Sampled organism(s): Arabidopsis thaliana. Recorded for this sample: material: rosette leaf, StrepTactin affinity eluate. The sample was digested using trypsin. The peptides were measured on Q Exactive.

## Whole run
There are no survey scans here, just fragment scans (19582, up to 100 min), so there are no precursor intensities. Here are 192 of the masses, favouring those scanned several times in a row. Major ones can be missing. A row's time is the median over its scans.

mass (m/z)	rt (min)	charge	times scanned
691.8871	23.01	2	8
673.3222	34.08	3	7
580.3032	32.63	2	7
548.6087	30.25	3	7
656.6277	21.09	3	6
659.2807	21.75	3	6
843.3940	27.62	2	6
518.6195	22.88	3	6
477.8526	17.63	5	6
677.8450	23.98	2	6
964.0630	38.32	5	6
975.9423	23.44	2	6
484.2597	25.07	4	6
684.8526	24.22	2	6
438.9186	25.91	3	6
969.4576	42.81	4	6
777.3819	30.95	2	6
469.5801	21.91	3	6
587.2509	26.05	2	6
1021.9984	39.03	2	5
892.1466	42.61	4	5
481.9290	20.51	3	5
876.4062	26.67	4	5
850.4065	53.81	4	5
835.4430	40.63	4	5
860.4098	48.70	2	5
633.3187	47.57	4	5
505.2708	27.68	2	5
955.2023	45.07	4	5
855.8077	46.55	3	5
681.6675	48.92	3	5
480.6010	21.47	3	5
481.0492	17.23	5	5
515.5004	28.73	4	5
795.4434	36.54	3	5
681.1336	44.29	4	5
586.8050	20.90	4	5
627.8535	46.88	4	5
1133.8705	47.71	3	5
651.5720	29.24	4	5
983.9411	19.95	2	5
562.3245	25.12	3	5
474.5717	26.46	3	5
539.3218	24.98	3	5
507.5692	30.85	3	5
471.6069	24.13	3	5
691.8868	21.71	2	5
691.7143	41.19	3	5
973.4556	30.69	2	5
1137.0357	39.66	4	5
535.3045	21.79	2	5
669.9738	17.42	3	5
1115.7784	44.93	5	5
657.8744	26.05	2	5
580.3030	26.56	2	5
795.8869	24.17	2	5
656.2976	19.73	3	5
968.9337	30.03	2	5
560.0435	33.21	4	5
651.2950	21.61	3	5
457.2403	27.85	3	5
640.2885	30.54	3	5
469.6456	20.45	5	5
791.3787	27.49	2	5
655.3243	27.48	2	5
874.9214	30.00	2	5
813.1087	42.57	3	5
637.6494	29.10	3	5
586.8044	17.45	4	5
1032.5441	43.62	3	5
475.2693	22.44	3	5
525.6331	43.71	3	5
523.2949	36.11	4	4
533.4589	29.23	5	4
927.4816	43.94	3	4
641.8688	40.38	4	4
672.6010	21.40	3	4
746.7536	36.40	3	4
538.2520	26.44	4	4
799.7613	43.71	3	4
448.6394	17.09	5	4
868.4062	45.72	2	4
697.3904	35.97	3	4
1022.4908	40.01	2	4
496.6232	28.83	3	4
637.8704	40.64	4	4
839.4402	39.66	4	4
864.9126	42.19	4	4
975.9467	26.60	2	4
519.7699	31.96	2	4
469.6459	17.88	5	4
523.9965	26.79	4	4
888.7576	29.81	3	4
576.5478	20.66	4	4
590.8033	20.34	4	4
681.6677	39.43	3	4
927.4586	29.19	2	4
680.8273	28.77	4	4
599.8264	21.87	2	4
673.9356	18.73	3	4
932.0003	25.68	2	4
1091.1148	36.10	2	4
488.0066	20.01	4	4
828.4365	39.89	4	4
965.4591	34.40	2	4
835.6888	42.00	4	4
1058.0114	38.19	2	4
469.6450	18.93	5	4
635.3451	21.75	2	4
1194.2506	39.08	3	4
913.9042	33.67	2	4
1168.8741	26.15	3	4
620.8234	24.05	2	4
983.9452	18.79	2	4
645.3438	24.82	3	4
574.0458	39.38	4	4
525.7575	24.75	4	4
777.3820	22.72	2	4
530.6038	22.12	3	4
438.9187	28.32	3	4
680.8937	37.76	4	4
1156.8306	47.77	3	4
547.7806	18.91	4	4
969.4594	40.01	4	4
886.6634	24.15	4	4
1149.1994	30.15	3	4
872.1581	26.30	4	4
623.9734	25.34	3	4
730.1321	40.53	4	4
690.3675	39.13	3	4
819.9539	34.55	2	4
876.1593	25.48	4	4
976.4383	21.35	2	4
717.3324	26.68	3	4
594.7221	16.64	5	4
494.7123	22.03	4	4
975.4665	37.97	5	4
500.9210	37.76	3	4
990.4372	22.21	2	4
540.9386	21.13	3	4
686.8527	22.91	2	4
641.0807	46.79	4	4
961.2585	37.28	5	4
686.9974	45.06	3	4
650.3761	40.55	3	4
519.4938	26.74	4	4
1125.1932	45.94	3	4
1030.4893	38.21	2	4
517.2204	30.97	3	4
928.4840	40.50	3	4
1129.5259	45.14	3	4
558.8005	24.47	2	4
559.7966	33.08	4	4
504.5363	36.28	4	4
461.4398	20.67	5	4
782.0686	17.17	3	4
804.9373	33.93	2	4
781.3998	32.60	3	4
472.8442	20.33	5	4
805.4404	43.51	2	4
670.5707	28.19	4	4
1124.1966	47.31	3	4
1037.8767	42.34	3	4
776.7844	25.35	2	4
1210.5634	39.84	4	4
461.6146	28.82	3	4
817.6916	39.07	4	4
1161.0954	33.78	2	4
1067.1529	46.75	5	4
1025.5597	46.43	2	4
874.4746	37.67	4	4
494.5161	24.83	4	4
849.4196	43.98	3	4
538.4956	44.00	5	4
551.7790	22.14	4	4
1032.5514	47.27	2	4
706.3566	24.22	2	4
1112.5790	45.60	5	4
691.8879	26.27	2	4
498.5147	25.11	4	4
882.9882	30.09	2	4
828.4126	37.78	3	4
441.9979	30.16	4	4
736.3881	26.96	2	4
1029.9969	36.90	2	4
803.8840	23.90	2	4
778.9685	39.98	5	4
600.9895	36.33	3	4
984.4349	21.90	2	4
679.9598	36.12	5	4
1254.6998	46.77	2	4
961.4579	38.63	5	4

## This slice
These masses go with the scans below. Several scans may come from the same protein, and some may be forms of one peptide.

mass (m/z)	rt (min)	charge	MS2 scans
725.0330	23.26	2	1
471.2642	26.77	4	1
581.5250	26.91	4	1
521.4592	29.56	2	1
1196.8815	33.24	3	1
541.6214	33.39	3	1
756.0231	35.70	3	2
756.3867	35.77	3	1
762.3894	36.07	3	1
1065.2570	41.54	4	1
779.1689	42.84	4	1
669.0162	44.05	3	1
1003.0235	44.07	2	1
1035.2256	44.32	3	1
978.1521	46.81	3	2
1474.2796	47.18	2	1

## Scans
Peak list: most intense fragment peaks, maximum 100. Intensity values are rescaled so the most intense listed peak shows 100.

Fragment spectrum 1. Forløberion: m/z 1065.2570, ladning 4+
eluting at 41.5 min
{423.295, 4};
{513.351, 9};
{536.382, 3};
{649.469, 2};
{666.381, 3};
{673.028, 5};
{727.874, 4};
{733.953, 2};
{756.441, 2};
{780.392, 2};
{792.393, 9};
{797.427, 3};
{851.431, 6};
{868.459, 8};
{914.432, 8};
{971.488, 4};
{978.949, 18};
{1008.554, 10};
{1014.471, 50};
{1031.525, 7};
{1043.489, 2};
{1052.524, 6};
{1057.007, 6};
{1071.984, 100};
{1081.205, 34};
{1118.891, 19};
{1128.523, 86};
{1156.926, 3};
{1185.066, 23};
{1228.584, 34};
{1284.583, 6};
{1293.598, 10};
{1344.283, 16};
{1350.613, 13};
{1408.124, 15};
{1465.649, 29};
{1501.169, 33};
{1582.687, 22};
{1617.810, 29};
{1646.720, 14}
Peak identities: 1071.984 is y18^2, 1128.523 is y19^2, 1014.471 is y17^2, 1228.584 is y21^2, 1501.169 is y26^2, 1465.649 is y25^2, 1185.066 is y20^2, 1582.687 is y27^2, 978.949 is y16^2, 1408.124 is y24^2, 1350.613 is y23^2, 513.351 is y4, 792.393 is y13^2, 914.432 is y15^2, 1284.583 is y22-17^2, 727.874 is y12^2, 423.295 is b4, 666.381 is internal PVLLEN, 536.382 is b5, 649.469 is b6, 756.441 is y6
Best match: LIPVLLENMAYADDDESLLDAEEDESQPDRDQDLKPR
Match confidence: 0.99
From: Transportin-1 (TRN1, Q8H0U4)

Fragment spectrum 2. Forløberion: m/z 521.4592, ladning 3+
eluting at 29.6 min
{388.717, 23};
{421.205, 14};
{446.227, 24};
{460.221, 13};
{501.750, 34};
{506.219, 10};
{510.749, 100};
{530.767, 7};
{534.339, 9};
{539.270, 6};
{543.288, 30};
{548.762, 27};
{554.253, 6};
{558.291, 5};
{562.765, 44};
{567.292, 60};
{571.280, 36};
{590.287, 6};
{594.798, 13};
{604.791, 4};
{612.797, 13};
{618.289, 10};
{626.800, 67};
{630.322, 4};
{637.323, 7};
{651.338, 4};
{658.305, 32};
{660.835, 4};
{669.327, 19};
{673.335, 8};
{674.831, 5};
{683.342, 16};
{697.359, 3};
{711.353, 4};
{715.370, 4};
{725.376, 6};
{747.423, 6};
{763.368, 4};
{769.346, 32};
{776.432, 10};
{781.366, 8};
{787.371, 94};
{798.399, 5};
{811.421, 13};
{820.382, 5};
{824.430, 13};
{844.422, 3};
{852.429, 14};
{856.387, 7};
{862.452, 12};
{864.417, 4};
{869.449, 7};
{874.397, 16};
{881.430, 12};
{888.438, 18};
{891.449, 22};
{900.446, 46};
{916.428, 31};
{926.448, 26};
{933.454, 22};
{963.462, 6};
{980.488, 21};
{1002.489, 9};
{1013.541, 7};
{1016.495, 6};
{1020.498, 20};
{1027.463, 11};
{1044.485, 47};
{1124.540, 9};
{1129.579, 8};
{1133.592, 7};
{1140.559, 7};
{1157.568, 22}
Peak identities: -
Best match: unknown

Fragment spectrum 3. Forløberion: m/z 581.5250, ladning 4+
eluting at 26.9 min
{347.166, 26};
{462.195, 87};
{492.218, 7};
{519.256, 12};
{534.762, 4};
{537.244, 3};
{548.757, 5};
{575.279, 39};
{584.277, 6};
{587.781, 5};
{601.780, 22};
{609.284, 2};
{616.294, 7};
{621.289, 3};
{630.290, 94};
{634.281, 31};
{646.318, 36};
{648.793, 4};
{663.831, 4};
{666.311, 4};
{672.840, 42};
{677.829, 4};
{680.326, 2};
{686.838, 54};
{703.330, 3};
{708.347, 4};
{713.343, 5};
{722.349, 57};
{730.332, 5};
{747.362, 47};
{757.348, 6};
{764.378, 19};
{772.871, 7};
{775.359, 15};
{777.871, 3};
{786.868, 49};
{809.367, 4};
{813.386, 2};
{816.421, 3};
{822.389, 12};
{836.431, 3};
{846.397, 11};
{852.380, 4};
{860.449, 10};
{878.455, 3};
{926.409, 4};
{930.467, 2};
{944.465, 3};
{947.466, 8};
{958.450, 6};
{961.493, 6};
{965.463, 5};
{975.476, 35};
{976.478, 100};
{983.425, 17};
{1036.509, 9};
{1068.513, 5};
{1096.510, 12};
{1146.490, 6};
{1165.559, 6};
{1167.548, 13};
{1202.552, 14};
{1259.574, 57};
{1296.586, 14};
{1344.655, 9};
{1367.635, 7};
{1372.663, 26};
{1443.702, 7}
Peak identities: 462.195 is y4, 747.362 is b6-17, 575.279 is y5, 646.318 is y6, 347.166 is y3, 601.780 is y11^2, 764.378 is b6, 775.359 is y7, 1202.552 is y11, 1096.510 is y19-18^2, 846.397 is y8, 757.348 is y7-18, 958.450 is y17^2, 730.332 is b12-18^2, 666.311 is y12^2, 537.244 is b4
Best match: LYMEARPMEE[+57.0215]GLAEAIDDGR
Match confidence: 0.55
Other candidates: LYMEARPME[+57.0215]EGLAEAIDDGR [0.10]; LYMEARPM[+57.0215]EEGLAEAIDDGR [0.05]
Positional isomers that this scan does not fully resolve.
From: Elongation factor 2 (LOS1, Q9ASR1), if the peptide is right

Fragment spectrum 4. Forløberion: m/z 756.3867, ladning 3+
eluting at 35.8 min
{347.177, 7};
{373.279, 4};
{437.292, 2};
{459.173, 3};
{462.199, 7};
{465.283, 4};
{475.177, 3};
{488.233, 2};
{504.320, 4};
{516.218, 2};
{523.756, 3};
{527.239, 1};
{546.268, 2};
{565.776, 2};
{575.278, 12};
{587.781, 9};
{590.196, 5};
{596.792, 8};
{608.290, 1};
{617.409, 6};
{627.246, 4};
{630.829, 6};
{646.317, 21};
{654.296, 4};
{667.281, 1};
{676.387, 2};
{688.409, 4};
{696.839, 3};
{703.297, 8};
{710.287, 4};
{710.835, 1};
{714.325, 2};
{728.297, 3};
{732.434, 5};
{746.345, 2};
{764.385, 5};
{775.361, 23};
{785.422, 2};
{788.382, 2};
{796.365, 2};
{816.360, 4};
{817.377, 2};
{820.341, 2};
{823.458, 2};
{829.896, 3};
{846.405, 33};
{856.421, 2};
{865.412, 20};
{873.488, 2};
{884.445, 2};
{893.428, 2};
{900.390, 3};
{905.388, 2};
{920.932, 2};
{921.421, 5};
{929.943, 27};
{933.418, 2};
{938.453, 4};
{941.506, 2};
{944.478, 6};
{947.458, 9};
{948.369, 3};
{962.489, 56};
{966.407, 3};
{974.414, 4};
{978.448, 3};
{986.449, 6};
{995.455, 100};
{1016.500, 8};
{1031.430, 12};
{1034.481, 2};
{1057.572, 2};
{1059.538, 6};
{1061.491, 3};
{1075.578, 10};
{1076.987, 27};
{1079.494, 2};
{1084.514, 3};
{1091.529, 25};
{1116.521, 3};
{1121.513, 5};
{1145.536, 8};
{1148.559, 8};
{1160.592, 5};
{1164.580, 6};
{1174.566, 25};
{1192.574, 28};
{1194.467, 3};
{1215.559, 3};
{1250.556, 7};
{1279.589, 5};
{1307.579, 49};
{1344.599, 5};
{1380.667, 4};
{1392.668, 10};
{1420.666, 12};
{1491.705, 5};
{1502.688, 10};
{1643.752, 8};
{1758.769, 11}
Peak identities: -
Best match: none found

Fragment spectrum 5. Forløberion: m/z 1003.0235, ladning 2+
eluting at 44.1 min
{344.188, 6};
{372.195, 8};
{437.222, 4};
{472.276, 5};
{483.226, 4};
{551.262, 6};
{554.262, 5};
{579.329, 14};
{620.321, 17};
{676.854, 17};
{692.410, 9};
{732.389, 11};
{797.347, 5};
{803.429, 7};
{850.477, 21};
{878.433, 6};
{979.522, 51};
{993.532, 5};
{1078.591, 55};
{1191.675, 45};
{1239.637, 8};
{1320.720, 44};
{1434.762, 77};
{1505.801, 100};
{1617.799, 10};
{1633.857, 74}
Peak identities: 1505.801 is y14, 1434.762 is y13, 1633.857 is y15, 1078.591 is y10, 979.522 is y9, 1191.675 is y11, 1320.720 is y12, 850.477 is y8, 579.329 is y5, 692.410 is y6, 554.262 is b6-17, 797.347 is b8-17, 483.226 is b5-17
Best match: NTGVQANELVESALGYIAR
Match confidence: 0.99
From: Probable acyl-CoA dehydrogenase IBR3 (IBR3, Q8RWZ3)

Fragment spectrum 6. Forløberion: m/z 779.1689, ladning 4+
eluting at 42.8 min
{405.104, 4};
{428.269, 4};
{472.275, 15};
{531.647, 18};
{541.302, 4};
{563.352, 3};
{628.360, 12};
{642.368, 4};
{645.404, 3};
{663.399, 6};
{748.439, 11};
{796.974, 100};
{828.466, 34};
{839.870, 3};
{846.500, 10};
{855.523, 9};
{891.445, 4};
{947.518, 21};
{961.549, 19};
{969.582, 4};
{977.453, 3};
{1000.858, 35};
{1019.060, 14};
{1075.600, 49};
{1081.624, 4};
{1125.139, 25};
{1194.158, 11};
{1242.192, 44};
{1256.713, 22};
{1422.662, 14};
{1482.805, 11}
Peak identities: 796.974 is y14^2, 1075.600 is y19^2, 1242.192 is y22^2, 1000.858 is y26^3, 828.466 is y22^3, 1125.139 is y20^2, 947.518 is y25^3, 961.549 is y17^2, 531.647 is y14^3, 1019.060 is y18^2, 1422.662 is b12, 748.439 is y13^2, 846.500 is y15^2, 855.523 is y7-17, 663.399 is y11^2, 969.582 is y8, 645.404 is y5, 563.352 is y9^2
Best match: IC[+57.0215]EDIPHVLDTEVPGLAERPINIFLPR
Match confidence: 0.99
From: Transportin-1 (TRN1, Q8H0U4)

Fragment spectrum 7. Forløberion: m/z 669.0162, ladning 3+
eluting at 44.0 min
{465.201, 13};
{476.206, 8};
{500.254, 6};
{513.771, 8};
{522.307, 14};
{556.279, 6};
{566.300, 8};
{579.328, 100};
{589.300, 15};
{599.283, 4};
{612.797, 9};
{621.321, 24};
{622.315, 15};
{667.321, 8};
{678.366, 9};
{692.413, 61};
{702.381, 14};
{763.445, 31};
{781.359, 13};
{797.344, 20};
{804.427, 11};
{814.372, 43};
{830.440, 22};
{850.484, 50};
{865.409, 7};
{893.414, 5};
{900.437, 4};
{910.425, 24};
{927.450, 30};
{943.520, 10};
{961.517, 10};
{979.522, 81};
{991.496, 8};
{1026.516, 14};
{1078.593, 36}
Same neutral mass as scan 5, in a different charge state and at about the same time. Recurring here: that scan's y5, y6, y8, y9 and y10.
Peak identities: 579.328 is y5, 979.522 is y9, 692.413 is y6, 850.484 is y8, 814.372 is b8, 1078.593 is y10, 763.445 is y7, 927.450 is b9, 910.425 is b9-17, 797.344 is b8-17, 1026.516 is b10, 522.307 is y4, 961.517 is y9-18, 667.321 is b7-18, 500.254 is b5
Best match: NTGVQANELVESALGYIAR
Match confidence: 0.99
From: Probable acyl-CoA dehydrogenase IBR3 (IBR3, Q8RWZ3)

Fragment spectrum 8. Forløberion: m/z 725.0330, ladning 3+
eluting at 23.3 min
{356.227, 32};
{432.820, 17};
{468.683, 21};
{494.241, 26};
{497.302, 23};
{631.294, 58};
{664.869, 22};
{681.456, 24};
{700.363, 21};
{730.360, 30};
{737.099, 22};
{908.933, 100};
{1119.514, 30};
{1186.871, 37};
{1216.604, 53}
Peak identities: 908.933 is y18^2, 631.294 is y5, 1216.604 is y12, 356.227 is b3, 730.360 is y6, 494.241 is y4
Best match: KNIPAEDSTGATSGLVHGDFR with an M+1 precursor
Match confidence: 0.90
From: Probable acyl-CoA dehydrogenase IBR3 (IBR3, Q8RWZ3)

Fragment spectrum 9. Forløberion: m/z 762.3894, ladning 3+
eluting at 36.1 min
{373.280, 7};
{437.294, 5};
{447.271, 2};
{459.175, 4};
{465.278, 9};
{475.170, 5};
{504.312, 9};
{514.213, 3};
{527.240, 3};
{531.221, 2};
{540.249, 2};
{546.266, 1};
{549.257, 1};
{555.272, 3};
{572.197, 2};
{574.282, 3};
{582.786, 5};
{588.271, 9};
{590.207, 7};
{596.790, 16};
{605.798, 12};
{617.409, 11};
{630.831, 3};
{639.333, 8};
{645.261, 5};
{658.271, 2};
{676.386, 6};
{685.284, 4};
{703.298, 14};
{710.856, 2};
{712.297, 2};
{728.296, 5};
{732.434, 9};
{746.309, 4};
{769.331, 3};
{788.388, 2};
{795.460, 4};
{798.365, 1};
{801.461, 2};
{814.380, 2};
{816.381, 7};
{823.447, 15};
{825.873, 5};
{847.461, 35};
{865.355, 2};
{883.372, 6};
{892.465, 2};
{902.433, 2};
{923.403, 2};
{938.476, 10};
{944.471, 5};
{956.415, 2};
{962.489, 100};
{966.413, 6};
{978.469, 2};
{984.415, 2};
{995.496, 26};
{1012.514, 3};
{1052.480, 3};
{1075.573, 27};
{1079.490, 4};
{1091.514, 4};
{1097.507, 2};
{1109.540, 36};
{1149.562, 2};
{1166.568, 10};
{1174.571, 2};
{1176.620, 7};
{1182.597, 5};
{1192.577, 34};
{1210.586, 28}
Peak identities: 962.489 is y7, 1109.540 is b10, 847.461 is y6, 1192.577 is b11-18, 1210.586 is b11, 1075.573 is y8, 596.790 is b11-18^2, 605.798 is b11^2, 588.271 is internal RDC[+57.0215]R, 1176.620 is y9, 944.471 is y7-18, 1182.597 is a11, 645.261 is b6-18, 555.272 is b10^2, 514.213 is b5-18, 447.271 is internal PVLH, 546.266 is b10-18^2
Best match: VEESSMPVLHTLDIRDC[+57.0215]RK
Match confidence: 0.30
From: Probable disease resistance protein RDL6 (RDL6, P0DI18), if the peptide is right
Likely also present: IITHPNFNGNTLDNDIMLIK [z=3] - 617.409 is y5, 676.386 is b6, 732.434 is y6, 823.447 is b7

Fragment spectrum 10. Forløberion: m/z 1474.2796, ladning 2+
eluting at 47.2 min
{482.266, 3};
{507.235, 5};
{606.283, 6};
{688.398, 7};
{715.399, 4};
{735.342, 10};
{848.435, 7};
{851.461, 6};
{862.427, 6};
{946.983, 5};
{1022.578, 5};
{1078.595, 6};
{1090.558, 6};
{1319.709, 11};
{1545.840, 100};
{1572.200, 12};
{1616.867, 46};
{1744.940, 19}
Peak identities: 1545.840 is y15, 1616.867 is y16, 1744.940 is y17, 1319.709 is y13, 735.342 is internal PVYM[+15.9949]VE, 688.398 is y6, 851.461 is y7, 1090.558 is b9, 1078.595 is y10, 862.427 is b7, 715.399 is b6
Best match: LLEPVYM[+15.9949]VEIQAPEGALGGIYSVLNQK
Match confidence: 0.90
From: Elongation factor 2 (LOS1, Q9ASR1)

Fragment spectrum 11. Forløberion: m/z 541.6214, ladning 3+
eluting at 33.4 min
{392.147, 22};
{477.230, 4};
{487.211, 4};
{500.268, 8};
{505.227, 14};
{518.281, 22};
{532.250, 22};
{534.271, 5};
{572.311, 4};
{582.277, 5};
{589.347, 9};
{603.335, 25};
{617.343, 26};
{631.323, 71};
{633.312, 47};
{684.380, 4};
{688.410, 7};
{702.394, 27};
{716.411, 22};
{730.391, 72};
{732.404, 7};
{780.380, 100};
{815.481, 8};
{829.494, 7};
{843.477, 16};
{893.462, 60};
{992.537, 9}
Peak identities: 780.380 is y6, 730.391 is b6, 631.323 is b5, 893.462 is y7, 633.312 is y5, 702.394 is a6, 392.147 is internal FDE, 532.250 is b4, 518.281 is y4, 843.477 is b7, 992.537 is y8, 815.481 is a7, 500.268 is y4-18
Best match: [+27.9949]-RPYSVVLFDEIEK
Match confidence: 0.45
Other candidates: RPYS[+27.9949]VVLFDEIEK [0.35]
Positional isomers that this scan does not fully resolve.
From: Chaperone protein ClpB4, mitochondrial (CLPB4, Q8VYJ7)

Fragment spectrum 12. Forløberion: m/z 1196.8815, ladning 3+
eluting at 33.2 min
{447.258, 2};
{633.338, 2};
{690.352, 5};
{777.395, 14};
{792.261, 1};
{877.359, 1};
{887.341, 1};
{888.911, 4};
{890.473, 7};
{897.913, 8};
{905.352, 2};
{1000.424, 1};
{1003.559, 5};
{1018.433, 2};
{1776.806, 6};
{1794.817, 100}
Peak identities: 1794.817 is b17, 897.913 is b17^2, 1776.806 is b17-18, 888.911 is b17-18^2, 877.359 is b8-17
Best match: DDGFMLSKEALAAC[+57.0215]DVAIFIYDSSDEYSWNR
Match confidence: 0.40
From: Mitochondrial Rho GTPase 3 (MIRO3, Q9MA88), if the peptide is right

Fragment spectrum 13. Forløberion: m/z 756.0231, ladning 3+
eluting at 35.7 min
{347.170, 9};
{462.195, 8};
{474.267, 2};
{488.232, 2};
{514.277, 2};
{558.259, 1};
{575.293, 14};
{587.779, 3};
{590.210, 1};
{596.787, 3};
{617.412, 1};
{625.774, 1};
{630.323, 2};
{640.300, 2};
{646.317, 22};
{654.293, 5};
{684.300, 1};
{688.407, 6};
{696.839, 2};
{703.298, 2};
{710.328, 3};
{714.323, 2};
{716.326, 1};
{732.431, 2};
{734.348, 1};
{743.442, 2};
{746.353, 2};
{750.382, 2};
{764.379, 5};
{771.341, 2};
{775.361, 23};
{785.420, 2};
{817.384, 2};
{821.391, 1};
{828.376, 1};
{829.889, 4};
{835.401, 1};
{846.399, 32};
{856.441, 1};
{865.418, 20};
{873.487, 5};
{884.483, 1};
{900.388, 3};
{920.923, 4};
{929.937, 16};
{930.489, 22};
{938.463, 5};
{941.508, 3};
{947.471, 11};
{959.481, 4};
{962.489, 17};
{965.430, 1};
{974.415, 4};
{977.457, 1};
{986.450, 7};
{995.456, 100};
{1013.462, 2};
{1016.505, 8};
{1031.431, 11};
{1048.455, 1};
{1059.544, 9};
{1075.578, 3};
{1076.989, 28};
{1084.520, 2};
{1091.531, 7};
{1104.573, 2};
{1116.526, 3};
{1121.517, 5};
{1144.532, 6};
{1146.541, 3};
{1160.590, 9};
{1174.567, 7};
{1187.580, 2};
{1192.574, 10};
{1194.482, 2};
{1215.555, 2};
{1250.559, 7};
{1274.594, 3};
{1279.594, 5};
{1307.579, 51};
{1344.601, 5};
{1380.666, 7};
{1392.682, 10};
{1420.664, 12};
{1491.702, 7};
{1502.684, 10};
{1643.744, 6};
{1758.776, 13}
Peak identities: 995.456 is y18^2, 1307.579 is b11, 846.399 is y8, 1076.989 is y19^2, 775.361 is y7, 646.317 is y6, 865.418 is y16^2, 929.937 is y17^2, 1420.664 is b12, 1502.684 is y14, 347.170 is y3, 1016.505 is y10, 462.195 is y4, 1491.702 is b13, 986.450 is y18-18^2, 1250.559 is b10, 1279.594 is a11, 654.293 is b11^2, 764.379 is b6, 1121.517 is b9, 920.923 is y17-18^2, 829.889 is y15^2, 959.481 is y9, 1274.594 is y12, 746.353 is b13^2, 488.232 is internal MEAR, 558.259 is y5-17, 821.391 is y15-17^2
Best match: LYMEARPMEEGLAEAIDDGR
Match confidence: 0.99
From: Elongation factor 2 (LOS1, Q9ASR1)
Likely also present: LIGSPPGYVGYTEGGQLTEAVR [z=3] - 474.267 is y4, 785.420 is b8, 873.487 is y8, 941.508 is b10, 1059.544 is y10, 1104.573 is b11, 1160.590 is y11

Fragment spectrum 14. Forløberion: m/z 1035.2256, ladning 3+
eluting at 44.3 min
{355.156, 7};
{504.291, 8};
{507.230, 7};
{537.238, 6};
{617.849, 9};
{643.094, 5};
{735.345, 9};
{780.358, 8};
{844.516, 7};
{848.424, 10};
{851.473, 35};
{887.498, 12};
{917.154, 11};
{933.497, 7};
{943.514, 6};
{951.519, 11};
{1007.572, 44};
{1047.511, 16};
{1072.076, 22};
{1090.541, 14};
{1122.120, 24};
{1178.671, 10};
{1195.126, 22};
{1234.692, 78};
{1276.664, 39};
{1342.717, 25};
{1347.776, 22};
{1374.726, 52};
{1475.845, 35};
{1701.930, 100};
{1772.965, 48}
Relative to scan 10, the neutral mass is about 156.11 Da heavier. Recurring here: that scan's b9. Shifted by that mass: scan 10's y6 to 844.516 (y7 here), y7 to 1007.572 (y8 here), y10 to 1234.692 (y11 here), y13 to 1475.845 (y14 here), y15 to 1701.930 (y16 here).
Peak identities: 1701.930 is y16, 1234.692 is y11, 1374.726 is y25^2, 1772.965 is y17, 1007.572 is y8, 1276.664 is y23^2, 1475.845 is y14, 851.473 is y16^2, 1342.717 is y25-64^2, 1195.126 is y22^2, 1072.076 is y20^2, 1347.776 is y12, 1090.541 is b9, 617.849 is y11^2, 504.291 is y8^2, 507.230 is internal PVYM[+15.9949], 844.516 is y7, 943.514 is b8-18
Best match: LLEPVYM[+15.9949]VEIQAPEGALGGIYSVLNQKR
Match confidence: 0.90
From: Elongation factor 2 (LOS1, Q9ASR1)

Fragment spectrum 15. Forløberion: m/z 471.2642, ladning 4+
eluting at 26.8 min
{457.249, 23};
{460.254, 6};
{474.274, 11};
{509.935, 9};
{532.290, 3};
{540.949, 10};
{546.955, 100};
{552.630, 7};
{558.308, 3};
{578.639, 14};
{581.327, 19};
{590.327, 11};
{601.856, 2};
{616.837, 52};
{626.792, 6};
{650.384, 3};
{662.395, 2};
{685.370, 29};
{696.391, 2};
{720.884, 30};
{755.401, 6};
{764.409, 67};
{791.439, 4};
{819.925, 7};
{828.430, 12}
Peak identities: 764.409 is y13^2, 616.837 is y10^2, 720.884 is y12^2, 685.370 is y11^2, 457.249 is y11^3, 581.327 is y9^2, 828.430 is y14^2, 590.327 is y15^3, 474.274 is y7^2, 509.935 is y13^3, 819.925 is y14-17^2, 552.630 is y14^3, 755.401 is y13-18^2, 791.439 is y6, 532.290 is b14^3, 662.395 is y5
Best match: LLQSAHAVDREFQVLR
Match confidence: 0.99
From: Probable acyl-CoA dehydrogenase IBR3 (IBR3, Q8RWZ3)

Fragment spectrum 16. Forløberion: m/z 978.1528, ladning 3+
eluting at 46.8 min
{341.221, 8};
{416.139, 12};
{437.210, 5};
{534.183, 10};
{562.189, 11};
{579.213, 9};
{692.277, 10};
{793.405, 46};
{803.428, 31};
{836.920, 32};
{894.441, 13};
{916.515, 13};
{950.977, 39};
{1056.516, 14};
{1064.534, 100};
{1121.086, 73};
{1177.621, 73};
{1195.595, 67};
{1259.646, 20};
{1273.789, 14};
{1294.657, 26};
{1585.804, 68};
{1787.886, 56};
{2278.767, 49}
Peak identities: 1064.534 is y20^2, 1177.621 is y22^2, 1121.086 is y21^2, 1585.804 is y15, 1195.595 is y11, 1787.886 is y17, 793.405 is y15^2, 950.977 is y18^2, 836.920 is y16^2, 1294.657 is y12, 894.441 is y17^2, 416.139 is b4, 692.277 is b6, 579.213 is b5, 341.221 is internal LIN
Best match: DGNEYLINLIDSPGHVDFSSEVTAALR
Match confidence: 0.90
From: Elongation factor 2 (LOS1, Q9ASR1)

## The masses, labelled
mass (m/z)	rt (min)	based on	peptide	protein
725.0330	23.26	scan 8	KNIPAEDSTGATSGLVHGDFR with an M+1 precursor	IBR3
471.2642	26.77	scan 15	LLQSAHAVDREFQVLR	IBR3
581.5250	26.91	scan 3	LYMEARPMEE[+57.0215]GLAEAIDDGR (uncertain)	LOS1, if the peptide is right
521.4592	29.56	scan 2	unassigned	-
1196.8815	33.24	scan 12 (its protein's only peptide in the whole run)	DDGFMLSKEALAAC[+57.0215]DVAIFIYDSSDEYSWNR (only a guess)	MIRO3, if the peptide is right (rests on one peptide)
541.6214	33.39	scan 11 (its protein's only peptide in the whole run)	[+27.9949]-RPYSVVLFDEIEK (site uncertain)	CLPB4 (rests on one peptide)
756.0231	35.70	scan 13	LYMEARPMEEGLAEAIDDGR	LOS1
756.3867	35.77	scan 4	unassigned	-
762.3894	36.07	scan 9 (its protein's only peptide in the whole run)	VEESSMPVLHTLDIRDC[+57.0215]RK (only a guess)	RDL6, if the peptide is right (rests on one peptide)
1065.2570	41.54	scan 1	LIPVLLENMAYADDDESLLDAEEDESQPDRDQDLKPR	TRN1
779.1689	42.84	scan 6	IC[+57.0215]EDIPHVLDTEVPGLAERPINIFLPR	TRN1
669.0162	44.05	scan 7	NTGVQANELVESALGYIAR	IBR3
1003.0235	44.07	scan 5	NTGVQANELVESALGYIAR	IBR3
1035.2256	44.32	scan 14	LLEPVYM[+15.9949]VEIQAPEGALGGIYSVLNQKR	LOS1
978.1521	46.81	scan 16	DGNEYLINLIDSPGHVDFSSEVTAALR	LOS1
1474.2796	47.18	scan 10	LLEPVYM[+15.9949]VEIQAPEGALGGIYSVLNQK	LOS1

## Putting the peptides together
- Scans 1 and 6: 2 peptides of Transportin-1 (TRN1, Q8H0U4). These scans cover residues 159-185 and 307-343 of its 891 residues.
- Scans 5, 7, 8 and 15: 3 peptides of Probable acyl-CoA dehydrogenase IBR3 (IBR3, Q8RWZ3). These scans cover residues 78-93, 213-233 and 353-371 of its 824 residues.
- Scans 10, 13, 14 and 16: 4 peptides of Elongation factor 2 (LOS1, Q9ASR1). These scans cover residues 94-120, 587-606 and 725-752 of its 843 residues. Scan 3 may belong here too.